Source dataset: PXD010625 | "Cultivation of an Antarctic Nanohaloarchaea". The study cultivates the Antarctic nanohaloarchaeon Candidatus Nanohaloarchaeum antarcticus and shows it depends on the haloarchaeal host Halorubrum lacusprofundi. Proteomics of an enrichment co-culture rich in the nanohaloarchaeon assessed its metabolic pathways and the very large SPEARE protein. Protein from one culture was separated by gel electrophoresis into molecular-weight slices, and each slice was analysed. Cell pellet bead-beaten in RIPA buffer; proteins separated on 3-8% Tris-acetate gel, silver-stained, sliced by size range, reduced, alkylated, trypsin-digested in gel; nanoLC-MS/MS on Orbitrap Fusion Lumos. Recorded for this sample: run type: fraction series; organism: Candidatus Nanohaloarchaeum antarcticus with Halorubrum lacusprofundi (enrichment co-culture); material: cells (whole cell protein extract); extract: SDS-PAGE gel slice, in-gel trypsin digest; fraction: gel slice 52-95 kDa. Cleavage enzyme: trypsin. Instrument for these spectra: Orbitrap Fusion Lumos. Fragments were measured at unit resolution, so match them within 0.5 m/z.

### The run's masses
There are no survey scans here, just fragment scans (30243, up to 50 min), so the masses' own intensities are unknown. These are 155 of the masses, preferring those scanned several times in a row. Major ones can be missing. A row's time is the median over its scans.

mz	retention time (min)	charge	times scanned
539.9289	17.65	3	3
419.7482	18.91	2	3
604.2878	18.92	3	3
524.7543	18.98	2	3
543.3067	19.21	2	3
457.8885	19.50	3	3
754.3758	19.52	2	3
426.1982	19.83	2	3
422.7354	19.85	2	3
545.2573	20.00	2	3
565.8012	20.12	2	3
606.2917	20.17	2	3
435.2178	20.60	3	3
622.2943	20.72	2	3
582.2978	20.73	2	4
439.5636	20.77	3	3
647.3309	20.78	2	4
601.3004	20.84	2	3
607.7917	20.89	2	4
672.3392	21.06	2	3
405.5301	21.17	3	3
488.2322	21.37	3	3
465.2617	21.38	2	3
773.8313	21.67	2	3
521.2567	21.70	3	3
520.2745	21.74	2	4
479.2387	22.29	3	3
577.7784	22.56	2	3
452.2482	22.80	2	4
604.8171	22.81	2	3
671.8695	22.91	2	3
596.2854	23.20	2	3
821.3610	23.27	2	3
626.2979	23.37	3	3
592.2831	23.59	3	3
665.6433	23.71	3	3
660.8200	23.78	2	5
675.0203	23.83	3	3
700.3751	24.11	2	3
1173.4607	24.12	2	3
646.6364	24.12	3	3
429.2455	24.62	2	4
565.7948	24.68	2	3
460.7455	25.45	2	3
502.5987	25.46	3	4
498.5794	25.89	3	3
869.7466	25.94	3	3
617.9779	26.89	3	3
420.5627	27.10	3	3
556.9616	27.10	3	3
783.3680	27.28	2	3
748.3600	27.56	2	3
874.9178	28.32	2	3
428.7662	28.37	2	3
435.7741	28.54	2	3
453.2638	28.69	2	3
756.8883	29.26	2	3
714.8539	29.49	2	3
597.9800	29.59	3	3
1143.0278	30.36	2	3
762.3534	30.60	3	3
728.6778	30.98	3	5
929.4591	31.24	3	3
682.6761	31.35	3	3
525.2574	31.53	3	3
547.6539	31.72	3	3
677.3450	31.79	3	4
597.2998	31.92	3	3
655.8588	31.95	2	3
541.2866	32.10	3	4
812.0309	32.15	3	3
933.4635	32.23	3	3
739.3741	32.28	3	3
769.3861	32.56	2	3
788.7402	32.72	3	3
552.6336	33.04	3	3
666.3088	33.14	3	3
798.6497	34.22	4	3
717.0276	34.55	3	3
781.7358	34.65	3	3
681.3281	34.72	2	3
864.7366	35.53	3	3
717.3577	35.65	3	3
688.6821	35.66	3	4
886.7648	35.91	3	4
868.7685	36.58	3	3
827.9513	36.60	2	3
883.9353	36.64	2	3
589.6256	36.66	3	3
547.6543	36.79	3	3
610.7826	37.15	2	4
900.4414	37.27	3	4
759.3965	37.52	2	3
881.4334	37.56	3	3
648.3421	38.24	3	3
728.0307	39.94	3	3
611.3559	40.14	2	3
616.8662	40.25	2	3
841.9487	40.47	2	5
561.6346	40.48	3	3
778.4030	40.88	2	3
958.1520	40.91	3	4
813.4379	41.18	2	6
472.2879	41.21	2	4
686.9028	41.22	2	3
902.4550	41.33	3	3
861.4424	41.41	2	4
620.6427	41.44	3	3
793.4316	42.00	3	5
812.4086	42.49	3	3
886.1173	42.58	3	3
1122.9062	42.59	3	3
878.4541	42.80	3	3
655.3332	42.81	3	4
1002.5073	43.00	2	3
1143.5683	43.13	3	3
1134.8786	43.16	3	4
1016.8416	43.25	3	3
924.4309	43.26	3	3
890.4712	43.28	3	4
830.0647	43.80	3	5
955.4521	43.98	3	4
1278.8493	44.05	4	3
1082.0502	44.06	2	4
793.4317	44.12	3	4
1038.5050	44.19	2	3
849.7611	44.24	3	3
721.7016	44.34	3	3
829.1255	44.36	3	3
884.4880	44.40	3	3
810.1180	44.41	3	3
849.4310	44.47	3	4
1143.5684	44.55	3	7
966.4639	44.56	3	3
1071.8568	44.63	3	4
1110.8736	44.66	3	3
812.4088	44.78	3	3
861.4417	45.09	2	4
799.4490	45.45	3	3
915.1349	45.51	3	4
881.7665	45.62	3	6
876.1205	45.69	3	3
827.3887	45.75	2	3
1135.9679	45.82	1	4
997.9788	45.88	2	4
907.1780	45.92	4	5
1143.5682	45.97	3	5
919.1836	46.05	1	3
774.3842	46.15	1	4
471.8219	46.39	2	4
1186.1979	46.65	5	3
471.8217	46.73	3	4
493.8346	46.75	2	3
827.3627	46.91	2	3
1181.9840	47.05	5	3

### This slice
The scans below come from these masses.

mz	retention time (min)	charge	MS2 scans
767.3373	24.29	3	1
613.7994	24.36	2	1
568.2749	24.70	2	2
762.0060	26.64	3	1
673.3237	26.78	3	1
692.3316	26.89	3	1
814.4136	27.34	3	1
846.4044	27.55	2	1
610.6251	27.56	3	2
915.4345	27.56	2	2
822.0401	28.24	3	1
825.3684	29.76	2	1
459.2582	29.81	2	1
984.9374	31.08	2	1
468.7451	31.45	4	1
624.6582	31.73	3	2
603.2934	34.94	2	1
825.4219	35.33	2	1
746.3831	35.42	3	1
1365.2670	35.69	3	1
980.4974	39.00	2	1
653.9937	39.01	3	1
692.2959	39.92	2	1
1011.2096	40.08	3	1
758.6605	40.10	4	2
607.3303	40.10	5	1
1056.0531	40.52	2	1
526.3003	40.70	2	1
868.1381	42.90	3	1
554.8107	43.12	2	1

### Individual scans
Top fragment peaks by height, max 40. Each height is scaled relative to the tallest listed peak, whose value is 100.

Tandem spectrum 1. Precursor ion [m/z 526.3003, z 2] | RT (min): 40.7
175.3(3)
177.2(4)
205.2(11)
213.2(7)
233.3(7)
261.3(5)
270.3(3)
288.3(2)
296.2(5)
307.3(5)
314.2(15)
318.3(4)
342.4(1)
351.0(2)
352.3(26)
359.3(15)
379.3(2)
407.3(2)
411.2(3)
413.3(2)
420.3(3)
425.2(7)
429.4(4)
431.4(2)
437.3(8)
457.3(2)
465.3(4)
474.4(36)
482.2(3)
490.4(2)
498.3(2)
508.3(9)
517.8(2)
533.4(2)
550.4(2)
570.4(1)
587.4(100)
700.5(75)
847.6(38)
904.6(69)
Candidate: FGFLLDALR
How sure: very strong, 99%
Also possible: none close
Fragment assignments:
175.3(3) y1
177.2(4) a2
205.2(11) b2
213.2(7) ?
233.3(7) ?
261.3(5) ?
270.3(3) y2-H2O
288.3(2) y2
296.2(5) ?
307.3(5) ?
314.2(15) ?
318.3(4) ?
342.4(1) ?
351.0(2) ?
352.3(26) b3
359.3(15) y3
379.3(2) ?
407.3(2) ?
411.2(3) ?
413.3(2) ?
420.3(3) ?
425.2(7) ?
429.4(4) ?
431.4(2) ?
437.3(8) a4
457.3(2) ?
465.3(4) b4
474.4(36) y4
482.2(3) ?
490.4(2) ?
498.3(2) ?
508.3(9) ?
517.8(2) ?
533.4(2) ?
550.4(2) a5
570.4(1) ?
587.4(100) y5
700.5(75) y6
847.6(38) y7
904.6(69) y8

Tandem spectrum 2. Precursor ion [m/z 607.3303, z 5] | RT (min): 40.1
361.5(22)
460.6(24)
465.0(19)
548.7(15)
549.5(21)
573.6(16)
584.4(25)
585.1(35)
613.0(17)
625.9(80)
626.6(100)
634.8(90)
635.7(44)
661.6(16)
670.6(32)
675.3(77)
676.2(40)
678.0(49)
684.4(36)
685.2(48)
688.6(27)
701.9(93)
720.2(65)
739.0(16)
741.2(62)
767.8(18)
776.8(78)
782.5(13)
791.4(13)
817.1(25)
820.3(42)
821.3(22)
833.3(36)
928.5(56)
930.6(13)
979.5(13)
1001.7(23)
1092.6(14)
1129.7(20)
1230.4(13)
Candidate: VRENYEHPAATVLLTAHQALEDLVLTK as its M+1 isotope
How sure: very strong, 99%
Also possible: none close
Fragment assignments:
361.5(22) y3
460.6(24) y4
465.0(19) b7++
548.7(15) b9++
549.5(21) ?
573.6(16) y5
584.4(25) b10++
585.1(35) ?
613.0(17) ?
625.9(80) ?
626.6(100) ?
634.8(90) b11++
635.7(44) ?
661.6(16) ?
670.6(32) ?
675.3(77) ?
676.2(40) ?
678.0(49) b18+++
684.4(36) b12++
685.2(48) ?
688.6(27) y6
701.9(93) ?
720.2(65) y13++
739.0(16) ?
741.2(62) b13++
767.8(18) y14-H2O++
776.8(78) y14++
782.5(13) b21+++
791.4(13) b6
817.1(25) ?
820.3(42) ?
821.3(22) ?
833.3(36) y15++
928.5(56) b7
930.6(13) y8
979.5(13) ?
1001.7(23) y9
1092.6(14) ?
1129.7(20) y10
1230.4(13) b22++

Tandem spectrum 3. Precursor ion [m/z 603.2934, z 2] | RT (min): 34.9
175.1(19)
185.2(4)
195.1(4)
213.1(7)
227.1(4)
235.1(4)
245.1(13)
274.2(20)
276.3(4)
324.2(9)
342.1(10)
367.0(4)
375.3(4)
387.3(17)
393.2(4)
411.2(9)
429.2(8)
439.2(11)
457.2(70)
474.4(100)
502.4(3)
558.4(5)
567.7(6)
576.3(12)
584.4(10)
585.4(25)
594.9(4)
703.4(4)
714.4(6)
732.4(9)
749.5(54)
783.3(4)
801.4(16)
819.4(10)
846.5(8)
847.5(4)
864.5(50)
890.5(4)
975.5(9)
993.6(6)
Candidate: (-17.03)-QTEDFQSLVR
How sure: very strong, 99%
Also possible: none close
Fragment assignments:
175.1(19) y1
185.2(4) a2
195.1(4) b2-H2O
213.1(7) b2
227.1(4) ?
235.1(4) ?
245.1(13) ?
274.2(20) y2
276.3(4) ?
324.2(9) b3-H2O
342.1(10) b3
367.0(4) ?
375.3(4) y6++
387.3(17) y3
393.2(4) ?
411.2(9) ?
429.2(8) a4
439.2(11) b4-H2O
457.2(70) b4
474.4(100) y4
502.4(3) ?
558.4(5) ?
567.7(6) ?
576.3(12) a5
584.4(10) y5-H2O
585.4(25) y5-NH3
594.9(4) ?
703.4(4) ?
714.4(6) b6-H2O
732.4(9) b6
749.5(54) y6
783.3(4) ?
801.4(16) b7-H2O
819.4(10) b7
846.5(8) y7-H2O
847.5(4) ?
864.5(50) y7
890.5(4) ?
975.5(9) y8-H2O
993.6(6) y8

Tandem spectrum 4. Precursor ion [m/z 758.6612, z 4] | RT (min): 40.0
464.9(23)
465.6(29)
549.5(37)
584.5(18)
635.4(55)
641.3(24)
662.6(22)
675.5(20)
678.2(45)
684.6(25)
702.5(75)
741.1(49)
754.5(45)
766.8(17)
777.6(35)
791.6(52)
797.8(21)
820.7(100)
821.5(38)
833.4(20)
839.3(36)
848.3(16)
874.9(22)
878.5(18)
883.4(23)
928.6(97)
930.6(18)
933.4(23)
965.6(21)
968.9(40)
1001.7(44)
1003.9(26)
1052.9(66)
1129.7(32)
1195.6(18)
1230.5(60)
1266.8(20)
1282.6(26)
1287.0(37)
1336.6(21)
Candidate: VRENYEHPAATVLLTAHQALEDLVLTK
How sure: very strong, 99%
Also possible: none close
Fragment assignments:
464.9(23) b7++
465.6(29) ?
549.5(37) ?
584.5(18) b10++
635.4(55) ?
641.3(24) ?
662.6(22) b5
675.5(20) ?
678.2(45) b18+++
684.6(25) b12++
702.5(75) y20+++
741.1(49) b13++
754.5(45) p-H2O++++
766.8(17) ?
777.6(35) ?
791.6(52) b6
797.8(21) b14++
820.7(100) b22+++
821.5(38) ?
833.4(20) y15++
839.3(36) ?
848.3(16) b15++
874.9(22) ?
878.5(18) ?
883.4(23) b16++ or y24+++
928.6(97) b7
930.6(18) y8
933.4(23) y17++
965.6(21) ?
968.9(40) y18++
1001.7(44) y9
1003.9(26) y19++
1052.9(66) y20++
1129.7(32) y10
1195.6(18) ?
1230.5(60) b22++
1266.8(20) y11
1282.6(26) ?
1287.0(37) b23++
1336.6(21) b24++

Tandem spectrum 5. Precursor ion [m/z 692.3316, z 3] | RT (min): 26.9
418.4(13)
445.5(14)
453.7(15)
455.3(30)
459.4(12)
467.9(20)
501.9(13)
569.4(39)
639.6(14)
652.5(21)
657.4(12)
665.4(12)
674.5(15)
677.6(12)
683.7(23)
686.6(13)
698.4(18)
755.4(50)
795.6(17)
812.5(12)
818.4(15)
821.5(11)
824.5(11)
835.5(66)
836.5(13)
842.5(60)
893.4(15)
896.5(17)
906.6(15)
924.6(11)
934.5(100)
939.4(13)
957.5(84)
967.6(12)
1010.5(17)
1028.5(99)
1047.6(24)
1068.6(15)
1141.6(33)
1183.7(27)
Candidate: LIH(+57.02)ENGNVLADSGEGYSSR
How sure: very weak, 30%
Also possible: (+57.02)-LIHENGNVLADSGEGYSSR [very weak, 30%]; LIHE(+57.02)NGNVLADSGEGYSSR [very weak, 10%]
Localization is not certain.
Fragment assignments (top candidate):
418.4(13) b7++
445.5(14) ?
453.7(15) ?
455.3(30) ?
459.4(12) ?
467.9(20) b8++
501.9(13) ?
569.4(39) y5
639.6(14) ?
652.5(21) ?
657.4(12) ?
665.4(12) ?
674.5(15) ?
677.6(12) ?
683.7(23) ?
686.6(13) p-H2O+++
698.4(18) y6
755.4(50) y7
795.6(17) ?
812.5(12) ?
818.4(15) ?
821.5(11) ?
824.5(11) y8-H2O
835.5(66) b7
836.5(13) b7 iso1
842.5(60) y8
893.4(15) ?
896.5(17) ?
906.6(15) a8
924.6(11) ?
934.5(100) b8
939.4(13) y9-H2O
957.5(84) y9
967.6(12) ?
1010.5(17) y10-H2O
1028.5(99) y10
1047.6(24) b9
1068.6(15) ?
1141.6(33) y11
1183.7(27) ?

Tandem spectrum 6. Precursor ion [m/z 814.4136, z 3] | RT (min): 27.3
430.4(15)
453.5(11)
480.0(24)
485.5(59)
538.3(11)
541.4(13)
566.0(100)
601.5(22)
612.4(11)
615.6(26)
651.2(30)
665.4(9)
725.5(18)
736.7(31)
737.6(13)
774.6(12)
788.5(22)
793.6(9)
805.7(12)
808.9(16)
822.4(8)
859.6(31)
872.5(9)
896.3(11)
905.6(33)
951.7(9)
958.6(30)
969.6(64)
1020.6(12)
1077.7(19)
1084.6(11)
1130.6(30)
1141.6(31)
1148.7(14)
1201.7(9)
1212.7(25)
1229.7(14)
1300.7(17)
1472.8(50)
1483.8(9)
Candidate: TAVEHIHAVGDVAGDPM(+15.99)LAHVASK
How sure: very strong, 99%
Also possible: none close
Fragment assignments:
430.4(15) b8++
453.5(11) b14+++
480.0(24) b9++
485.5(59) y9++
538.3(11) b5
541.4(13) y5
566.0(100) b11++
601.5(22) ?
612.4(11) y6
615.6(26) b12++
651.2(30) b13++
665.4(9) ?
725.5(18) y7
736.7(31) b22+++ or b15++
737.6(13) ?
774.6(12) ?
788.5(22) b7
793.6(9) ?
805.7(12) ?
808.9(16) ?
822.4(8) ?
859.6(31) ?
872.5(9) y8
896.3(11) y18++
905.6(33) ?
951.7(9) ?
958.6(30) b9
969.6(64) y9
1020.6(12) ?
1077.7(19) ?
1084.6(11) y10
1130.6(30) b11
1141.6(31) y11
1148.7(14) ?
1201.7(9) ?
1212.7(25) y12
1229.7(14) b12
1300.7(17) b13
1472.8(50) b15
1483.8(9) y15

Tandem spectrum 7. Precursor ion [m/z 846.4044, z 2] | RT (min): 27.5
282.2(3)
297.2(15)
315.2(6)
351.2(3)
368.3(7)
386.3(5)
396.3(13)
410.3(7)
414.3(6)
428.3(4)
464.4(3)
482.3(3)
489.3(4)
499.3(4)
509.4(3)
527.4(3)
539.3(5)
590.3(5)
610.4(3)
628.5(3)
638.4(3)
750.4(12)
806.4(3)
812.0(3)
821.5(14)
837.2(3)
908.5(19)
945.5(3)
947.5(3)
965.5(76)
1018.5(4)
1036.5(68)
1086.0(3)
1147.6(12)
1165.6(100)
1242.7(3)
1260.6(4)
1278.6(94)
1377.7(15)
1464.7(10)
Candidate: AGVSVIEAGSAC(+57.02)TGAGER
How sure: very strong, 99%
Also possible: none close
Fragment assignments:
282.2(3) ?
297.2(15) b4-H2O
315.2(6) b4
351.2(3) ?
368.3(7) ?
386.3(5) a5
396.3(13) b5-H2O
410.3(7) ?
414.3(6) ?
428.3(4) ?
464.4(3) ?
482.3(3) ?
489.3(4) y5
499.3(4) a6
509.4(3) b6-H2O
527.4(3) b6
539.3(5) ?
590.3(5) y6
610.4(3) ?
628.5(3) a7
638.4(3) b7-H2O
750.4(12) y7
806.4(3) ?
812.0(3) ?
821.5(14) y8
837.2(3) ?
908.5(19) y9
945.5(3) ?
947.5(3) y10-H2O
965.5(76) y10
1018.5(4) y11-H2O
1036.5(68) y11
1086.0(3) ?
1147.6(12) y12-H2O
1165.6(100) y12
1242.7(3) b14-H2O
1260.6(4) ?
1278.6(94) y13
1377.7(15) y14
1464.7(10) y15

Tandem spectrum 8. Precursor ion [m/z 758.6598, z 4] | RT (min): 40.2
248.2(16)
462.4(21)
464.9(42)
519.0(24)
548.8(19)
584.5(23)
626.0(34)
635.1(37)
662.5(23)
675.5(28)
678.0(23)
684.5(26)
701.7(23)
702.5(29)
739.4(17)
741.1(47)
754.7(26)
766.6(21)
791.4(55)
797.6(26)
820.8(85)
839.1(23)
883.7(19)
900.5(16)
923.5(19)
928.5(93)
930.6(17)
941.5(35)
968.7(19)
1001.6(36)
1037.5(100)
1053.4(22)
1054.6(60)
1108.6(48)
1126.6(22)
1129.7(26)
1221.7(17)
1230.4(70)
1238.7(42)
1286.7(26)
Same precursor as scan 4 and at about the same time. Recurring here: scan 4's b22++, b22+++, b23++, y8, y9, y10, y18++ and y20+++.
Candidate: VRENYEHPAATVLLTAHQALEDLVLTK
How sure: very strong, 99%
Also possible: none close
Fragment assignments:
248.2(16) y2
462.4(21) ?
464.9(42) b7++
519.0(24) ?
548.8(19) b9++
584.5(23) b10++
626.0(34) ?
635.1(37) b11++ or b17+++
662.5(23) b5
675.5(28) ?
678.0(23) b18+++
684.5(26) b12++
701.7(23) b19+++
702.5(29) y20+++
739.4(17) b20+++
741.1(47) b13++
754.7(26) ?
766.6(21) ?
791.4(55) b6
797.6(26) b14++
820.8(85) b22+++
839.1(23) ?
883.7(19) b16++
900.5(16) a7
923.5(19) ?
928.5(93) b7
930.6(17) y8
941.5(35) ?
968.7(19) y18++
1001.6(36) y9
1037.5(100) ?
1053.4(22) ?
1054.6(60) ?
1108.6(48) b20++
1126.6(22) ?
1129.7(26) y10
1221.7(17) ?
1230.4(70) b22++
1238.7(42) ?
1286.7(26) b23++

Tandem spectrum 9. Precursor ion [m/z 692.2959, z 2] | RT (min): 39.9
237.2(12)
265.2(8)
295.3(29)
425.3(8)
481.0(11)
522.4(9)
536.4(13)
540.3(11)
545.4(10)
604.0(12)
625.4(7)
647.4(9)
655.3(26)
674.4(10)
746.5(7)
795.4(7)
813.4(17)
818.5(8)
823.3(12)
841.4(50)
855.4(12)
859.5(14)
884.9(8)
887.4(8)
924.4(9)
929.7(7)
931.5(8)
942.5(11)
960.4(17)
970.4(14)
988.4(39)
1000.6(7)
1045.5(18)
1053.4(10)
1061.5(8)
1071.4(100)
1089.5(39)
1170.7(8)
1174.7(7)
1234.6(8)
Candidate: TDAHDDWFTYL
How sure: strong, 95%
Also possible: none close
Fragment assignments:
237.2(12) ?
265.2(8) ?
295.3(29) y2
425.3(8) b4
481.0(11) ?
522.4(9) ?
536.4(13) ?
540.3(11) b5
545.4(10) b9++
604.0(12) ?
625.4(7) ?
647.4(9) ?
655.3(26) b6
674.4(10) ?
746.5(7) ?
795.4(7) ?
813.4(17) a7
818.5(8) ?
823.3(12) b7-H2O
841.4(50) b7
855.4(12) ?
859.5(14) ?
884.9(8) ?
887.4(8) ?
924.4(9) ?
929.7(7) ?
931.5(8) ?
942.5(11) ?
960.4(17) a8
970.4(14) b8-H2O
988.4(39) b8
1000.6(7) ?
1045.5(18) ?
1053.4(10) ?
1061.5(8) a9
1071.4(100) b9-H2O
1089.5(39) b9
1170.7(8) ?
1174.7(7) ?
1234.6(8) b10-H2O

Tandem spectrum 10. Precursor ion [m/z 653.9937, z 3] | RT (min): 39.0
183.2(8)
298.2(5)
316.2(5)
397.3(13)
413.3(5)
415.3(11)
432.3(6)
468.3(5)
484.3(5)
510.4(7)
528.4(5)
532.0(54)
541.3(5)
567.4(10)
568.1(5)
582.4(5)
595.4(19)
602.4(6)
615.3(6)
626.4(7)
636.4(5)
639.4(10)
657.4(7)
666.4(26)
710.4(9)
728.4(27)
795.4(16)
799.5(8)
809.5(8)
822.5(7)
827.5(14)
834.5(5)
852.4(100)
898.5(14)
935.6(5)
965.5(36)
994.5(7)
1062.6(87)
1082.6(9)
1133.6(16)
Candidate: EWVIEAVAPLGEAYQER
How sure: strong, 90%
Also possible: none close
Fragment assignments:
183.2(8) ?
298.2(5) ?
316.2(5) b2
397.3(13) b3-H2O
413.3(5) ?
415.3(11) b3
432.3(6) y3
468.3(5) ?
484.3(5) ?
510.4(7) b4-H2O
528.4(5) b4
532.0(54) y9++
541.3(5) ?
567.4(10) y10++
568.1(5) ?
582.4(5) ?
595.4(19) y4
602.4(6) ?
615.3(6) ?
626.4(7) ?
636.4(5) ?
639.4(10) b5-H2O
657.4(7) b5
666.4(26) y5
710.4(9) b6-H2O
728.4(27) b6
795.4(16) y6
799.5(8) a7
809.5(8) b7-H2O
822.5(7) ?
827.5(14) b7
834.5(5) y7-H2O
852.4(100) y7
898.5(14) b8
935.6(5) ?
965.5(36) y8
994.5(7) ?
1062.6(87) y9
1082.6(9) ?
1133.6(16) y10

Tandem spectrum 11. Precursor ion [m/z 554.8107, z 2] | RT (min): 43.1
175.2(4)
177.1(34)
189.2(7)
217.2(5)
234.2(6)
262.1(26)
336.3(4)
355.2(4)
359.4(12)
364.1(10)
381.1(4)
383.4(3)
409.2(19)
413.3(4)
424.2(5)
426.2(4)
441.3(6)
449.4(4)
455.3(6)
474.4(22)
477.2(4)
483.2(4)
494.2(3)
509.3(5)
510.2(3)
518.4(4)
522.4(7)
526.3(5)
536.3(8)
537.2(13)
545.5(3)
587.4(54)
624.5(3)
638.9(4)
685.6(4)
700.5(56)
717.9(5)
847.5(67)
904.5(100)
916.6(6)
Compared with scan 1, the neutral mass is about 57.02 Da heavier. The peaks in common include scan 1's y1, y3, y4, y5, y6, y7 and y8. Shifted by that mass: that scan's b2 to 262.1, b3 to 409.2, b4 to 522.4.
Candidate: (+57.02)-FGFLLDALR
How sure: strong, 85%
Also possible: none close
Fragment assignments:
175.2(4) y1
177.1(34) a1
189.2(7) ?
217.2(5) ?
234.2(6) a2
262.1(26) b2
336.3(4) ?
355.2(4) ?
359.4(12) y3
364.1(10) ?
381.1(4) a3
383.4(3) ?
409.2(19) b3
413.3(4) ?
424.2(5) y7++
426.2(4) ?
441.3(6) ?
449.4(4) ?
455.3(6) ?
474.4(22) y4
477.2(4) ?
483.2(4) ?
494.2(3) ?
509.3(5) ?
510.2(3) ?
518.4(4) ?
522.4(7) b4
526.3(5) ?
536.3(8) ?
537.2(13) ?
545.5(3) ?
587.4(54) y5
624.5(3) ?
638.9(4) ?
685.6(4) ?
700.5(56) y6
717.9(5) ?
847.5(67) y7
904.5(100) y8
916.6(6) b8-H2O

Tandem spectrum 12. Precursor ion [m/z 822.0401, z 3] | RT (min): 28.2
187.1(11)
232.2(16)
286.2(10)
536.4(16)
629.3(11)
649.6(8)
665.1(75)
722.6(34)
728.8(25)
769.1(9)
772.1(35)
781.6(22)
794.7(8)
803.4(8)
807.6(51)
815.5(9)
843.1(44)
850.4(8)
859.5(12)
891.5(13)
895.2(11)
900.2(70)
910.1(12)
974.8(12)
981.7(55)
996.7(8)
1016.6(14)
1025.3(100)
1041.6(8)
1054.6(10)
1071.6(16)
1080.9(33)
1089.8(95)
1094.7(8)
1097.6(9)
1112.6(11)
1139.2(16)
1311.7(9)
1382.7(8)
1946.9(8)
Candidate: DAVESYNAAVDAGEPDEVGRADGR as its M+1 isotope
How sure: very strong, 99%
Also possible: none close
Fragment assignments:
187.1(11) b2
232.2(16) y2
286.2(10) b3
536.4(16) y10++
629.3(11) y12++
649.6(8) ?
665.1(75) y13++
722.6(34) y14++
728.8(25) ?
769.1(9) ?
772.1(35) y15++
781.6(22) ?
794.7(8) ?
803.4(8) ?
807.6(51) y16++
815.5(9) ?
843.1(44) y17++
850.4(8) b8
859.5(12) y8
891.5(13) ?
895.2(11) ?
900.2(70) y18++
910.1(12) ?
974.8(12) ?
981.7(55) y19++
996.7(8) ?
1016.6(14) ?
1025.3(100) y20++
1041.6(8) ?
1054.6(10) y10-NH3
1071.6(16) y10
1080.9(33) ?
1089.8(95) y21++
1094.7(8) ?
1097.6(9) ?
1112.6(11) ?
1139.2(16) y22++
1311.7(9) y13-NH3
1382.7(8) ?
1946.9(8) ?

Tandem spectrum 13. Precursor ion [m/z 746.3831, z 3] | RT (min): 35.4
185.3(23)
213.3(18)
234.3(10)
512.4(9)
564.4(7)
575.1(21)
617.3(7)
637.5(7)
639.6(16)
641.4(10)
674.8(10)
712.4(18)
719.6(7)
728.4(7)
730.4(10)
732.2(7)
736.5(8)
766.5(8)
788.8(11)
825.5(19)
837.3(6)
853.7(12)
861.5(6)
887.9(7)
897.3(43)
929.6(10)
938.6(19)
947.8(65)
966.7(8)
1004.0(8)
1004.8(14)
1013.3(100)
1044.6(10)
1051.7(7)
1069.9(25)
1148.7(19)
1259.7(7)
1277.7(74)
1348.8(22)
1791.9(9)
Candidate: VLMTSEDLAPNKILAEYDSK
How sure: very strong, 99%
Also possible: none close
Fragment assignments:
185.3(23) a2
213.3(18) b2
234.3(10) y2
512.4(9) y4
564.4(7) ?
575.1(21) ?
617.3(7) ?
637.5(7) ?
639.6(16) y11++
641.4(10) y5
674.8(10) y12++
712.4(18) y6
719.6(7) ?
728.4(7) ?
730.4(10) ?
732.2(7) ?
736.5(8) ?
766.5(8) ?
788.8(11) y14++
825.5(19) y7
837.3(6) ?
853.7(12) y15++
861.5(6) a8
887.9(7) y16-H2O++
897.3(43) y16++
929.6(10) ?
938.6(19) y8
947.8(65) y17++
966.7(8) ?
1004.0(8) y18-H2O++
1004.8(14) ?
1013.3(100) y18++
1044.6(10) ?
1051.7(7) ?
1069.9(25) y19++
1148.7(19) ?
1259.7(7) y11-H2O
1277.7(74) y11
1348.8(22) y12
1791.9(9) ?

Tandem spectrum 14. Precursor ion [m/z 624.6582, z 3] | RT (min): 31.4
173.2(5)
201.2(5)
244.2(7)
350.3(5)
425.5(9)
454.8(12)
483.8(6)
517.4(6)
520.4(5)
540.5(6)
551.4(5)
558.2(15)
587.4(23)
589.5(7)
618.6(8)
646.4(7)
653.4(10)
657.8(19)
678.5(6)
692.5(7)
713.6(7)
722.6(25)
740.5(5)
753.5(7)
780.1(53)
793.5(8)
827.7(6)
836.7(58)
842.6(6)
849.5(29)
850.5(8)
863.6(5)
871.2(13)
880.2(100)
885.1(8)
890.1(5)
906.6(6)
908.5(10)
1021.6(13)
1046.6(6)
Candidate: LSLDEHRDLFETQLR
How sure: very strong, 99%
Also possible: none close
Fragment assignments:
173.2(5) a2
201.2(5) b2
244.2(7) ?
350.3(5) ?
425.5(9) ?
454.8(12) ?
483.8(6) b8++
517.4(6) y4
520.4(5) ?
540.5(6) b9++
551.4(5) ?
558.2(15) b5 or y13+++
587.4(23) y14+++
589.5(7) y9++
618.6(8) ?
646.4(7) y5
653.4(10) ?
657.8(19) y10++
678.5(6) b11++
692.5(7) ?
713.6(7) y11-H2O++
722.6(25) y11++
740.5(5) ?
753.5(7) ?
780.1(53) y12++
793.5(8) y6
827.7(6) y13-H2O++
836.7(58) y13++
842.6(6) ?
849.5(29) b14++
850.5(8) ?
863.6(5) ?
871.2(13) y14-H2O++
880.2(100) y14++
885.1(8) ?
890.1(5) ?
906.6(6) y7
908.5(10) ?
1021.6(13) y8
1046.6(6) ?

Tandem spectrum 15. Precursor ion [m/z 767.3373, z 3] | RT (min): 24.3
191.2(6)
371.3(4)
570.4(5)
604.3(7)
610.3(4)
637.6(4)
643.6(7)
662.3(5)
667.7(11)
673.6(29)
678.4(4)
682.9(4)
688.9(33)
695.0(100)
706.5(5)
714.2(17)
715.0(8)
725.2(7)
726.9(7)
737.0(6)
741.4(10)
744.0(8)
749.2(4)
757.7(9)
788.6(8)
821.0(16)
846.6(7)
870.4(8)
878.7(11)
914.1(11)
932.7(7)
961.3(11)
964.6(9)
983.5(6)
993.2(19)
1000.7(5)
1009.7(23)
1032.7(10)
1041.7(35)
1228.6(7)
Candidate: AFPGTADGAHM(+15.99)STGLEHDEQGR
How sure: very strong, 99%
Also possible: none close
Fragment assignments:
191.2(6) a2
371.3(4) y6++
570.4(5) ?
604.3(7) y5
610.3(4) ?
637.6(4) ?
643.6(7) ?
662.3(5) y19+++
667.7(11) ?
673.6(29) ?
678.4(4) ?
682.9(4) ?
688.9(33) ?
695.0(100) y20+++
706.5(5) ?
714.2(17) ?
715.0(8) ?
725.2(7) ?
726.9(7) ?
737.0(6) ?
741.4(10) y6
744.0(8) ?
749.2(4) ?
757.7(9) ?
788.6(8) ?
821.0(16) y15++
846.6(7) ?
870.4(8) y7
878.7(11) y16++
914.1(11) y17++
932.7(7) ?
961.3(11) ?
964.6(9) y18++
983.5(6) y8
993.2(19) y19++
1000.7(5) ?
1009.7(23) ?
1032.7(10) y20-H2O++
1041.7(35) y20++
1228.6(7) y11

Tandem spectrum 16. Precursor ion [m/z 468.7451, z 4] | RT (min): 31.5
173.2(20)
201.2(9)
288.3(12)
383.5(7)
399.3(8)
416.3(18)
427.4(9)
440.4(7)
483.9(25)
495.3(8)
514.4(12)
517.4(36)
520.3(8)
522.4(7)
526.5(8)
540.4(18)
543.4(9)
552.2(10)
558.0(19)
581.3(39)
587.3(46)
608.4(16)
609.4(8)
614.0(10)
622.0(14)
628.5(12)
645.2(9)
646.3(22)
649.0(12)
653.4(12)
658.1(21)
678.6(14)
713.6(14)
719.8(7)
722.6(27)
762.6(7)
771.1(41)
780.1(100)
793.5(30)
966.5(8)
The same neutral mass as scan 14, at another charge and at about the same time. Shared peaks include that scan's b11++, y4, y5, y6, y10++, y11++, y12++ and y14+++.
Candidate: LSLDEHRDLFETQLR
How sure: very strong, 99%
Also possible: none close
Fragment assignments:
173.2(20) a2
201.2(9) b2
288.3(12) y2
383.5(7) ?
399.3(8) y3-NH3
416.3(18) y3
427.4(9) ?
440.4(7) ?
483.9(25) b8++
495.3(8) ?
514.4(12) ?
517.4(36) y4
520.3(8) y12+++
522.4(7) ?
526.5(8) ?
540.4(18) b9++
543.4(9) ?
552.2(10) ?
558.0(19) y13+++
581.3(39) ?
587.3(46) y14+++
608.4(16) ?
609.4(8) ?
614.0(10) b10++
622.0(14) ?
628.5(12) ?
645.2(9) ?
646.3(22) y5
649.0(12) y10-H2O++
653.4(12) ?
658.1(21) y10++
678.6(14) b11++
713.6(14) y11-H2O++
719.8(7) b12-H2O++
722.6(27) y11++
762.6(7) ?
771.1(41) y12-H2O++
780.1(100) y12++
793.5(30) y6
966.5(8) b8

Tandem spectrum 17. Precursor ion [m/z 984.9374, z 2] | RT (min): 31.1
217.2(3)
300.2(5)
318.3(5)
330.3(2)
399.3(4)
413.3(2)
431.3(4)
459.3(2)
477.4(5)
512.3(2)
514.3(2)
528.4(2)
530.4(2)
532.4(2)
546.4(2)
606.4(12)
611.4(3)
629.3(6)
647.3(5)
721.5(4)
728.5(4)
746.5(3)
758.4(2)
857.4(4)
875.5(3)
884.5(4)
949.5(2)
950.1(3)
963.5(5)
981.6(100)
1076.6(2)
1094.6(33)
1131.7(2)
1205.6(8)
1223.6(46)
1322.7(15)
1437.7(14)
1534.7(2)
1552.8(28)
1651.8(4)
Candidate: TDTVDDVELPYDEGSASR
How sure: very strong, 99%
Also possible: none close
Fragment assignments:
217.2(3) b2
300.2(5) b3-H2O
318.3(5) b3
330.3(2) ?
399.3(4) b4-H2O
413.3(2) ?
431.3(4) ?
459.3(2) y5-H2O
477.4(5) y5
512.3(2) ?
514.3(2) b5-H2O
528.4(2) ?
530.4(2) ?
532.4(2) b5
546.4(2) ?
606.4(12) y6
611.4(3) ?
629.3(6) b6-H2O
647.3(5) b6
721.5(4) y7
728.5(4) b7-H2O
746.5(3) b7
758.4(2) ?
857.4(4) b8-H2O
875.5(3) b8
884.5(4) y8
949.5(2) ?
950.1(3) ?
963.5(5) y9-H2O
981.6(100) y9
1076.6(2) y10-H2O
1094.6(33) y10
1131.7(2) ?
1205.6(8) y11-H2O
1223.6(46) y11
1322.7(15) y12
1437.7(14) y13
1534.7(2) y14-H2O
1552.8(28) y14
1651.8(4) y15

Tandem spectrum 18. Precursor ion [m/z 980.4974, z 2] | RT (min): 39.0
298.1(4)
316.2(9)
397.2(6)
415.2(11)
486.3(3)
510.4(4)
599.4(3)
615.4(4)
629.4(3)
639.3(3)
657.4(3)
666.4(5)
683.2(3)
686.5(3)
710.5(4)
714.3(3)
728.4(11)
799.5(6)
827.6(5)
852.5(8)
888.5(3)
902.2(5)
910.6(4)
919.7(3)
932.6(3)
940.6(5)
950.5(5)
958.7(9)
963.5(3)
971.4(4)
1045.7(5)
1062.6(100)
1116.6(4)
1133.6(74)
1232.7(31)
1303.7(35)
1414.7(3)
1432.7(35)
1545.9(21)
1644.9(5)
Same neutral mass as scan 10, at another charge and at about the same time. Recurring here: that scan's b3, b5, b6, b7, y5, y7, y9 and y10.
Candidate: EWVIEAVAPLGEAYQER
How sure: very strong, 99%
Also possible: none close
Fragment assignments:
298.1(4) b2-H2O
316.2(9) b2
397.2(6) b3-H2O
415.2(11) b3
486.3(3) ?
510.4(4) b4-H2O
599.4(3) ?
615.4(4) ?
629.4(3) a5
639.3(3) b5-H2O
657.4(3) b5
666.4(5) y5
683.2(3) ?
686.5(3) ?
710.5(4) b6-H2O
714.3(3) ?
728.4(11) b6
799.5(6) a7
827.6(5) b7
852.5(8) y7
888.5(3) ?
902.2(5) ?
910.6(4) ?
919.7(3) ?
932.6(3) ?
940.6(5) ?
950.5(5) ?
958.7(9) ?
963.5(3) ?
971.4(4) ?
1045.7(5) y9-NH3
1062.6(100) y9
1116.6(4) y10-NH3
1133.6(74) y10
1232.7(31) y11
1303.7(35) y12
1414.7(3) y13-H2O
1432.7(35) y13
1545.9(21) y14
1644.9(5) y15

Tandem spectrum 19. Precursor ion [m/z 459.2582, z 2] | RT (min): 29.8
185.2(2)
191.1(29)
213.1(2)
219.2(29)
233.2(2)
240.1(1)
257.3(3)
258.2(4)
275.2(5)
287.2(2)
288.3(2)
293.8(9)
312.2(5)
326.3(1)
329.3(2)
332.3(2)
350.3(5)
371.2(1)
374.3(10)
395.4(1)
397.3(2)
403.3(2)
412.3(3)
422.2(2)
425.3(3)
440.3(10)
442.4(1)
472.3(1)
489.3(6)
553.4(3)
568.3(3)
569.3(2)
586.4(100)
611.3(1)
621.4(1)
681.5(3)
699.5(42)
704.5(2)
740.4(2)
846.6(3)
Candidate: AFLPDVQK
How sure: very strong, 99%
Also possible: none close
Fragment assignments:
185.2(2) ?
191.1(29) a2
213.1(2) ?
219.2(29) b2
233.2(2) ?
240.1(1) ?
257.3(3) y2-H2O
258.2(4) y2-NH3
275.2(5) y2
287.2(2) ?
288.3(2) ?
293.8(9) y5++
312.2(5) ?
326.3(1) ?
329.3(2) ?
332.3(2) b3
350.3(5) y6++
371.2(1) ?
374.3(10) y3
395.4(1) ?
397.3(2) ?
403.3(2) ?
412.3(3) b4-NH3
422.2(2) ?
425.3(3) ?
440.3(10) ?
442.4(1) ?
472.3(1) ?
489.3(6) y4
553.4(3) ?
568.3(3) y5-H2O
569.3(2) ?
586.4(100) y5
611.3(1) ?
621.4(1) ?
681.5(3) y6-H2O
699.5(42) y6
704.5(2) ?
740.4(2) ?
846.6(3) y7

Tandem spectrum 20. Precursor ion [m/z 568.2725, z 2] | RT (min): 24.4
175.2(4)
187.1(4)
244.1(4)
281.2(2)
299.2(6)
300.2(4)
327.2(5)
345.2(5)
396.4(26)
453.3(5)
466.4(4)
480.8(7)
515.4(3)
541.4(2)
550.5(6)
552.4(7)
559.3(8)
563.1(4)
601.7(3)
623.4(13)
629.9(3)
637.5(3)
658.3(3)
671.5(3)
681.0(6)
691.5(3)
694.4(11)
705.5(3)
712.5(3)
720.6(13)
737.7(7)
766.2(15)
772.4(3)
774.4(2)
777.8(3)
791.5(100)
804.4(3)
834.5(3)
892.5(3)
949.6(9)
Candidate: ADGTPAAVYDR
How sure: very strong, 99%
Also possible: none close
Fragment assignments:
175.2(4) y1
187.1(4) b2
244.1(4) b3
281.2(2) ?
299.2(6) ?
300.2(4) ?
327.2(5) b4-H2O
345.2(5) b4
396.4(26) y7++
453.3(5) y3
466.4(4) ?
480.8(7) ?
515.4(3) ?
541.4(2) ?
550.5(6) ?
552.4(7) y4
559.3(8) p-H2O++
563.1(4) ?
601.7(3) ?
623.4(13) y5
629.9(3) ?
637.5(3) ?
658.3(3) ?
671.5(3) ?
681.0(6) ?
691.5(3) ?
694.4(11) y6
705.5(3) ?
712.5(3) ?
720.6(13) ?
737.7(7) ?
766.2(15) ?
772.4(3) ?
774.4(2) y7-NH3
777.8(3) ?
791.5(100) y7
804.4(3) ?
834.5(3) ?
892.5(3) y8
949.6(9) y9

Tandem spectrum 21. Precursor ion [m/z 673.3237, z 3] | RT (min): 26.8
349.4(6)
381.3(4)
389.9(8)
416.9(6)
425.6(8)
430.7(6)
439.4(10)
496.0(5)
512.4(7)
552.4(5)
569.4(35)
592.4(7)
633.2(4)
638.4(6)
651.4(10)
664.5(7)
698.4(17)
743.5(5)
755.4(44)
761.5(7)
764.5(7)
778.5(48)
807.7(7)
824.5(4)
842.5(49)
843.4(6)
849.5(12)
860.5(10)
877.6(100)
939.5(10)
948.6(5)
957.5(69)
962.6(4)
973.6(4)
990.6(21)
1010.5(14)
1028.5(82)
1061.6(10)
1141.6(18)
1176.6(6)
Candidate: LIHENGNVLADSGEGYSSR
How sure: very strong, 99%
Also possible: none close
Fragment assignments:
349.4(6) y3
381.3(4) ?
389.9(8) b7++
416.9(6) ?
425.6(8) ?
430.7(6) ?
439.4(10) b8++
496.0(5) b9++
512.4(7) y4
552.4(5) y5-NH3
569.4(35) y5
592.4(7) ?
633.2(4) ?
638.4(6) ?
651.4(10) ?
664.5(7) b6
698.4(17) y6
743.5(5) ?
755.4(44) y7
761.5(7) b7-NH3
764.5(7) ?
778.5(48) b7
807.7(7) ?
824.5(4) y8-H2O
842.5(49) y8
843.4(6) y8 iso1
849.5(12) a8
860.5(10) b8-NH3
877.6(100) b8
939.5(10) y9-H2O
948.6(5) ?
957.5(69) y9
962.6(4) ?
973.6(4) b9-NH3
990.6(21) b9
1010.5(14) y10-H2O
1028.5(82) y10
1061.6(10) b10
1141.6(18) y11
1176.6(6) b11

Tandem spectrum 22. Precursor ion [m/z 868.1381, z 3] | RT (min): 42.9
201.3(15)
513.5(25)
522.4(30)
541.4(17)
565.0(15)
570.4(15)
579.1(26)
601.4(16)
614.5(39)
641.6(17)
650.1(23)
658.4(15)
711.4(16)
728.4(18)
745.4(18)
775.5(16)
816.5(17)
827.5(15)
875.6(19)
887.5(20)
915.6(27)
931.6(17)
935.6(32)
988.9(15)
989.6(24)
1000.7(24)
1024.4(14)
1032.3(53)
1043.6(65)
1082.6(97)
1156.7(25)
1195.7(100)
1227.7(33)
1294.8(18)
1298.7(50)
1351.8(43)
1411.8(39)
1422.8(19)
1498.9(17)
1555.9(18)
Candidate: GVANRVNGFQIAAISGPYLNLVSLE
How sure: strong, 90%
Also possible: none close
Fragment assignments:
201.3(15) ?
513.5(25) ?
522.4(30) b10++
541.4(17) ?
565.0(15) ?
570.4(15) ?
579.1(26) b11++
601.4(16) ?
614.5(39) b12++
641.6(17) ?
650.1(23) b13++
658.4(15) ?
711.4(16) b7
728.4(18) ?
745.4(18) ?
775.5(16) ?
816.5(17) ?
827.5(15) ?
875.6(19) ?
887.5(20) a9
915.6(27) b9
931.6(17) ?
935.6(32) ?
988.9(15) ?
989.6(24) ?
1000.7(24) ?
1024.4(14) ?
1032.3(53) ?
1043.6(65) b10
1082.6(97) ?
1156.7(25) b11
1195.7(100) ?
1227.7(33) b12
1294.8(18) ?
1298.7(50) b13
1351.8(43) ?
1411.8(39) b14
1422.8(19) ?
1498.9(17) b15
1555.9(18) b16

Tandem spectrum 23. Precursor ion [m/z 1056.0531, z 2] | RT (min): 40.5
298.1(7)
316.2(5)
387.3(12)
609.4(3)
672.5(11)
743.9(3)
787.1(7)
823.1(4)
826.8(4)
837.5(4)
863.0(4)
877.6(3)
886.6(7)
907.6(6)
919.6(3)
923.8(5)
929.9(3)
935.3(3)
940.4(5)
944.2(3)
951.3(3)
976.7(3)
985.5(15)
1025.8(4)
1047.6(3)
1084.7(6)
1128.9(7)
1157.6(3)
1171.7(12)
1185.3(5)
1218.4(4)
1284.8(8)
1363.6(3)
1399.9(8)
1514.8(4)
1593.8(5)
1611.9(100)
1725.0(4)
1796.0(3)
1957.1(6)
Candidate: ESVAIPDDLSVVVDLGNGVGR
How sure: very strong, 99%
Also possible: none close
Fragment assignments:
298.1(7) b3-H2O
316.2(5) b3
387.3(12) b4
609.4(3) ?
672.5(11) y7
743.9(3) ?
787.1(7) ?
823.1(4) ?
826.8(4) ?
837.5(4) ?
863.0(4) y17++
877.6(3) ?
886.6(7) y9
907.6(6) ?
919.6(3) ?
923.8(5) ?
929.9(3) ?
935.3(3) ?
940.4(5) b9
944.2(3) ?
951.3(3) ?
976.7(3) ?
985.5(15) y10
1025.8(4) ?
1047.6(3) ?
1084.7(6) y11
1128.9(7) ?
1157.6(3) ?
1171.7(12) y12
1185.3(5) ?
1218.4(4) ?
1284.8(8) y13
1363.6(3) ?
1399.9(8) y14
1514.8(4) y15
1593.8(5) y16-H2O
1611.9(100) y16
1725.0(4) y17
1796.0(3) y18
1957.1(6) ?

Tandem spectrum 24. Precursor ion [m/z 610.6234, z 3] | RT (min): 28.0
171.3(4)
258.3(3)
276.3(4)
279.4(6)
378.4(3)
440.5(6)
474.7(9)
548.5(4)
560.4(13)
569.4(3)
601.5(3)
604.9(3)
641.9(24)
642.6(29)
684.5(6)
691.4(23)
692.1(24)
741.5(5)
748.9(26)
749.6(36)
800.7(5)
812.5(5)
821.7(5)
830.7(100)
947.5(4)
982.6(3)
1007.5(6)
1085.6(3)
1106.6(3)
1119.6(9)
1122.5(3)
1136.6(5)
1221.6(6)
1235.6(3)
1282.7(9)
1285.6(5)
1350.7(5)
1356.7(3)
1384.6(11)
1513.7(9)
Candidate: GIYDVYGDDRETAVEK
How sure: very strong, 99%
Also possible: none close
Fragment assignments:
171.3(4) b2
258.3(3) y2-H2O
276.3(4) y2
279.4(6) ?
378.4(3) ?
440.5(6) ?
474.7(9) y8++
548.5(4) ?
560.4(13) y10++
569.4(3) ?
601.5(3) ?
604.9(3) p-H2O+++
641.9(24) y11++
642.6(29) b11++
684.5(6) ?
691.4(23) y12++
692.1(24) ?
741.5(5) ?
748.9(26) y13++
749.6(36) ?
800.7(5) ?
812.5(5) ?
821.7(5) ?
830.7(100) y14++
947.5(4) y8
982.6(3) ?
1007.5(6) ?
1085.6(3) ?
1106.6(3) ?
1119.6(9) y10
1122.5(3) ?
1136.6(5) b10-H2O
1221.6(6) ?
1235.6(3) ?
1282.7(9) y11
1285.6(5) ?
1350.7(5) ?
1356.7(3) ?
1384.6(11) b12
1513.7(9) ?

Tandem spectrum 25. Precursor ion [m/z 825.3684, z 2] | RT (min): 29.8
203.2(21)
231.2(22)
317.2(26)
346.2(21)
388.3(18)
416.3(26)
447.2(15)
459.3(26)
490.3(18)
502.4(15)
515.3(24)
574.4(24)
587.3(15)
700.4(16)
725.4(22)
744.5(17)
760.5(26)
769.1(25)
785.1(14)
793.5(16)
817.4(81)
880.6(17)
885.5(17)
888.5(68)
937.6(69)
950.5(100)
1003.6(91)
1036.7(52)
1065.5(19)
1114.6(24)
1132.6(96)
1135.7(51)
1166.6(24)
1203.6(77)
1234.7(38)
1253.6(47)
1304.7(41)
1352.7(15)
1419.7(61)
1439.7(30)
Candidate: TEDTAEDAGWDAAGIK
How sure: very strong, 99%
Also possible: none close
Fragment assignments:
203.2(21) a2
231.2(22) b2
317.2(26) y3
346.2(21) b3
388.3(18) y4
416.3(26) ?
447.2(15) b4
459.3(26) y5
490.3(18) a5
502.4(15) y10++
515.3(24) ?
574.4(24) y6
587.3(15) ?
700.4(16) ?
725.4(22) ?
744.5(17) b7-H2O
760.5(26) y7
769.1(25) ?
785.1(14) ?
793.5(16) ?
817.4(81) y8
880.6(17) ?
885.5(17) ?
888.5(68) y9
937.6(69) ?
950.5(100) ?
1003.6(91) y10
1036.7(52) ?
1065.5(19) ?
1114.6(24) y11-H2O
1132.6(96) y11
1135.7(51) ?
1166.6(24) ?
1203.6(77) y12
1234.7(38) ?
1253.6(47) ?
1304.7(41) y13
1352.7(15) ?
1419.7(61) y14
1439.7(30) ?

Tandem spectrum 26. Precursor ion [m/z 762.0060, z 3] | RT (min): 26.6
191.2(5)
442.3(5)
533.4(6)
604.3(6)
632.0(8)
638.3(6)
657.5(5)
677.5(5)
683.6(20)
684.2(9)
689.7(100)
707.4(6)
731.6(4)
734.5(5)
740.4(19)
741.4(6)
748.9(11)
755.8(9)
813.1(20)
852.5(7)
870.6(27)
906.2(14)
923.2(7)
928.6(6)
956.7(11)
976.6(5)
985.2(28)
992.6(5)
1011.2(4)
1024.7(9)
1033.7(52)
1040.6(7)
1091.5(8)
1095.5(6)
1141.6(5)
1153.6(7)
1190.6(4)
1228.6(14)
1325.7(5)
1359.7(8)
Compared with scan 15, this peptide measures about 15.99 Da lighter. Recurring here: that scan's y5 and y11. Shifted by that mass, divided by the ion's charge: that scan's y15++ to 813.1, y17++ to 906.2, y18++ to 956.7, y19++ to 985.2, y20++ to 1033.7.
Candidate: AFPGTADGAHMSTGLEHDEQGR
How sure: very strong, 99%
Also possible: none close
Fragment assignments:
191.2(5) a2
442.3(5) ?
533.4(6) ?
604.3(6) y5
632.0(8) ?
638.3(6) ?
657.5(5) ?
677.5(5) ?
683.6(20) y20-H2O+++
684.2(9) ?
689.7(100) y20+++
707.4(6) ?
731.6(4) ?
734.5(5) ?
740.4(19) ?
741.4(6) ?
748.9(11) y13++
755.8(9) ?
813.1(20) y15++
852.5(7) y7-H2O
870.6(27) y16++ or y7
906.2(14) y17++
923.2(7) ?
928.6(6) ?
956.7(11) y18++
976.6(5) ?
985.2(28) y19++
992.6(5) ?
1011.2(4) ?
1024.7(9) y20-H2O++
1033.7(52) y20++
1040.6(7) y9
1091.5(8) ?
1095.5(6) ?
1141.6(5) y10
1153.6(7) ?
1190.6(4) ?
1228.6(14) y11
1325.7(5) ?
1359.7(8) y12

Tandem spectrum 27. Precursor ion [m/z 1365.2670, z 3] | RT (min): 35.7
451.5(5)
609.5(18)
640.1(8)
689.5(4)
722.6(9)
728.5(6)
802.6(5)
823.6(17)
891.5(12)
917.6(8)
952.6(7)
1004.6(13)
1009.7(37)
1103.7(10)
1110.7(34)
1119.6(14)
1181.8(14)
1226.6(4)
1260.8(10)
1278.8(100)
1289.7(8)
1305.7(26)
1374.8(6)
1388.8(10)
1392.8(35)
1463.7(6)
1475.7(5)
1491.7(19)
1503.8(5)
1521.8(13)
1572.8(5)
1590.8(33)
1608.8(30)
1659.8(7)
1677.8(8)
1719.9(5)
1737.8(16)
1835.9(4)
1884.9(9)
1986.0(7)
Candidate: SDPYQHYIDGEWVSGTGSETFESENPATGETLGTFER
How sure: very strong, 99%
Also possible: none close
Fragment assignments:
451.5(5) y3
609.5(18) y5
640.1(8) y12++
689.5(4) ?
722.6(9) y6
728.5(6) b6
802.6(5) ?
823.6(17) y7
891.5(12) b7
917.6(8) ?
952.6(7) y8
1004.6(13) b8
1009.7(37) y9
1103.7(10) ?
1110.7(34) y10
1119.6(14) b9
1181.8(14) y11
1226.6(4) ?
1260.8(10) y12-H2O
1278.8(100) y12
1289.7(8) ?
1305.7(26) b11
1374.8(6) y13-H2O
1388.8(10) ?
1392.8(35) y13
1463.7(6) a12
1475.7(5) ?
1491.7(19) b12
1503.8(5) y14-H2O
1521.8(13) y14
1572.8(5) b13-H2O
1590.8(33) b13
1608.8(30) y15
1659.8(7) b14-H2O
1677.8(8) b14 or b31-H2O++
1719.9(5) y16-H2O
1737.8(16) y16
1835.9(4) b16
1884.9(9) y17
1986.0(7) y18

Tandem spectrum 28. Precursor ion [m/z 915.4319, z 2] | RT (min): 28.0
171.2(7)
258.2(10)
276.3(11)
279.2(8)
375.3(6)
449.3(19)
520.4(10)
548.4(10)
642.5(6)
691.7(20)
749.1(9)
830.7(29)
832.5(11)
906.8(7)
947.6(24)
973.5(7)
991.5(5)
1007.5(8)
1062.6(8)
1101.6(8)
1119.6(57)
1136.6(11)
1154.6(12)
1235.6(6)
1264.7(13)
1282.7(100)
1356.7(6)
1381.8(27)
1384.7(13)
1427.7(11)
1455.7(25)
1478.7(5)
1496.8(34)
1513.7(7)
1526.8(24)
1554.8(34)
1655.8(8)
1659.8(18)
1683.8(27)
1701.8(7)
The same neutral mass as scan 24, in a different charge state and at about the same time. The peaks in common include that scan's b12, y2, y8, y10, y11, y12++, y13++ and y14++.
Candidate: GIYDVYGDDRETAVEK
How sure: very strong, 99%
Also possible: none close
Fragment assignments:
171.2(7) b2
258.2(10) y2-H2O
276.3(11) y2
279.2(8) ?
375.3(6) y3
449.3(19) b4
520.4(10) a5
548.4(10) b5
642.5(6) ?
691.7(20) y12++
749.1(9) y13++
830.7(29) y14++
832.5(11) y7
906.8(7) p-H2O++
947.6(24) y8
973.5(7) ?
991.5(5) ?
1007.5(8) ?
1062.6(8) y9
1101.6(8) y10-H2O
1119.6(57) y10
1136.6(11) b10-H2O
1154.6(12) b10
1235.6(6) ?
1264.7(13) y11-H2O
1282.7(100) y11
1356.7(6) a12
1381.8(27) y12
1384.7(13) b12
1427.7(11) a13
1455.7(25) b13
1478.7(5) y13-H2O
1496.8(34) y13
1513.7(7) ?
1526.8(24) a14
1554.8(34) b14
1655.8(8) a15
1659.8(18) y14
1683.8(27) b15
1701.8(7) ?

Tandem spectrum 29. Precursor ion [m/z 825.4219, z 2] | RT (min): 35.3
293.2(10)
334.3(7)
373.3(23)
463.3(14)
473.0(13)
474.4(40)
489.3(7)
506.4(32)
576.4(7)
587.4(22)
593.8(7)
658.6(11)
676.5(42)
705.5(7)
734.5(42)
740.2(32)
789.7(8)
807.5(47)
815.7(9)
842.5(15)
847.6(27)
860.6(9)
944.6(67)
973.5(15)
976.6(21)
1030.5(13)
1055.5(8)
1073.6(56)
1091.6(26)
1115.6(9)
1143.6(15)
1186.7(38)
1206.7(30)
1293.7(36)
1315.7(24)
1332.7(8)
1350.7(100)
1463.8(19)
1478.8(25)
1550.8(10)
Candidate: VSLGSDDELFITPTR
How sure: very strong, 99%
Also possible: none close
Fragment assignments:
293.2(10) ?
334.3(7) ?
373.3(23) y3
463.3(14) ?
473.0(13) ?
474.4(40) y4
489.3(7) y8++
506.4(32) ?
576.4(7) ?
587.4(22) y5
593.8(7) ?
658.6(11) ?
676.5(42) ?
705.5(7) ?
734.5(42) y6
740.2(32) ?
789.7(8) ?
807.5(47) ?
815.7(9) ?
842.5(15) ?
847.6(27) y7
860.6(9) ?
944.6(67) ?
973.5(15) ?
976.6(21) y8
1030.5(13) ?
1055.5(8) ?
1073.6(56) ?
1091.6(26) y9
1115.6(9) ?
1143.6(15) ?
1186.7(38) ?
1206.7(30) y10
1293.7(36) y11
1315.7(24) ?
1332.7(8) y12-H2O
1350.7(100) y12
1463.8(19) y13
1478.8(25) ?
1550.8(10) y14

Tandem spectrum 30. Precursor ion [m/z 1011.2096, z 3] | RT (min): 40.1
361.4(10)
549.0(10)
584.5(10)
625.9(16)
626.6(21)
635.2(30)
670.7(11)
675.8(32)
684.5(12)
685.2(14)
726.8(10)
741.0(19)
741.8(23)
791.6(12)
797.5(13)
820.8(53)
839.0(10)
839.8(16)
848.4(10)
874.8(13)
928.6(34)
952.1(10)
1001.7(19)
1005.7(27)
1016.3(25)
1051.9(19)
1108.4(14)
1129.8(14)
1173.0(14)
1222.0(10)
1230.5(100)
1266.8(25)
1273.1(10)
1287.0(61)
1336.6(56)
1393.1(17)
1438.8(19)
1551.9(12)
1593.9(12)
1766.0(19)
The same neutral mass as scan 8, at another charge and at about the same time. The peaks in common include scan 8's b13++, b14++, b20++, b22++, b22+++, b23++, y9 and y10.
Candidate: VRENYEHPAATVLLTAHQALEDLVLTK
How sure: very strong, 99%
Also possible: none close
Fragment assignments:
361.4(10) y3
549.0(10) b9++
584.5(10) b10++
625.9(16) ?
626.6(21) ?
635.2(30) b17+++ or b11++
670.7(11) ?
675.8(32) ?
684.5(12) b12++
685.2(14) ?
726.8(10) ?
741.0(19) b13++
741.8(23) ?
791.6(12) b6
797.5(13) b14++
820.8(53) b22+++
839.0(10) b15-H2O++
839.8(16) ?
848.4(10) b15++
874.8(13) ?
928.6(34) b7
952.1(10) b17++
1001.7(19) y9
1005.7(27) ?
1016.3(25) b18++
1051.9(19) b19++
1108.4(14) b20++
1129.8(14) y10
1173.0(14) b21++
1222.0(10) ?
1230.5(100) b22++
1266.8(25) y11
1273.1(10) ?
1287.0(61) b23++
1336.6(56) b24++
1393.1(17) b25++
1438.8(19) y13
1551.9(12) y14
1593.9(12) b14
1766.0(19) b16

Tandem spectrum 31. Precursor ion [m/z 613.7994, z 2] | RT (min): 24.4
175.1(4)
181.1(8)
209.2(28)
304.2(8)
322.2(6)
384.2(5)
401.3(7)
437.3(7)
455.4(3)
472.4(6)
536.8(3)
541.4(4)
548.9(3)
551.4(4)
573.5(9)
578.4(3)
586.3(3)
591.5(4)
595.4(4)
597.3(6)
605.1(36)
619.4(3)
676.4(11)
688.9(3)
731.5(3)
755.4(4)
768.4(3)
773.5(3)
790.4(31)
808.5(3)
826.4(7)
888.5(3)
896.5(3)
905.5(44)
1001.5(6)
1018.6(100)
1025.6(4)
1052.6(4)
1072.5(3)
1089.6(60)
Candidate: HAIDNGFAPER
How sure: very strong, 99%
Also possible: none close
Fragment assignments:
175.1(4) y1
181.1(8) a2
209.2(28) b2
304.2(8) ?
322.2(6) b3
384.2(5) y3-NH3
401.3(7) y3
437.3(7) b4
455.4(3) y4-NH3
472.4(6) y4
536.8(3) ?
541.4(4) ?
548.9(3) ?
551.4(4) b5
573.5(9) ?
578.4(3) ?
586.3(3) ?
591.5(4) b6-NH3
595.4(4) ?
597.3(6) ?
605.1(36) p-H2O++
619.4(3) y5
676.4(11) y6
688.9(3) ?
731.5(3) ?
755.4(4) b7
768.4(3) ?
773.5(3) y7-NH3
790.4(31) y7
808.5(3) b8-H2O
826.4(7) b8
888.5(3) y8-NH3
896.5(3) ?
905.5(44) y8
1001.5(6) y9-NH3
1018.6(100) y9
1025.6(4) ?
1052.6(4) b10
1072.5(3) y10-NH3
1089.6(60) y10

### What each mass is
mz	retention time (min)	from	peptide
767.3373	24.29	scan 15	AFPGTADGAHM(+15.99)STGLEHDEQGR
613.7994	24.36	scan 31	HAIDNGFAPER
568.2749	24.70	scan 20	ADGTPAAVYDR
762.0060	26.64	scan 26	AFPGTADGAHMSTGLEHDEQGR
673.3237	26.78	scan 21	LIHENGNVLADSGEGYSSR
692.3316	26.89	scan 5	LIH(+57.02)ENGNVLADSGEGYSSR (only a guess)
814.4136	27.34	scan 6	TAVEHIHAVGDVAGDPM(+15.99)LAHVASK
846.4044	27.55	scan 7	AGVSVIEAGSAC(+57.02)TGAGER
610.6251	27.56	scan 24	GIYDVYGDDRETAVEK
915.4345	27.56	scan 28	GIYDVYGDDRETAVEK
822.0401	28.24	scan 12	DAVESYNAAVDAGEPDEVGRADGR as its M+1 isotope
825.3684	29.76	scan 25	TEDTAEDAGWDAAGIK
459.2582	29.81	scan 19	AFLPDVQK
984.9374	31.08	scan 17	TDTVDDVELPYDEGSASR
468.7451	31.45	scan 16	LSLDEHRDLFETQLR
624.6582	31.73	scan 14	LSLDEHRDLFETQLR
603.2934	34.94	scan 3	(-17.03)-QTEDFQSLVR
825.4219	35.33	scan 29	VSLGSDDELFITPTR
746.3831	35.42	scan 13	VLMTSEDLAPNKILAEYDSK
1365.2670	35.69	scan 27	SDPYQHYIDGEWVSGTGSETFESENPATGETLGTFER
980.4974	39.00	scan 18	EWVIEAVAPLGEAYQER
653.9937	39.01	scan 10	EWVIEAVAPLGEAYQER
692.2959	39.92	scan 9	TDAHDDWFTYL
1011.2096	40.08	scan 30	VRENYEHPAATVLLTAHQALEDLVLTK
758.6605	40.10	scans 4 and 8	VRENYEHPAATVLLTAHQALEDLVLTK
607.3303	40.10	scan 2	VRENYEHPAATVLLTAHQALEDLVLTK as its M+1 isotope
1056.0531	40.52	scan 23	ESVAIPDDLSVVVDLGNGVGR
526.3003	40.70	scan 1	FGFLLDALR
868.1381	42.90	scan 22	GVANRVNGFQIAAISGPYLNLVSLE
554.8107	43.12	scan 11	(+57.02)-FGFLLDALR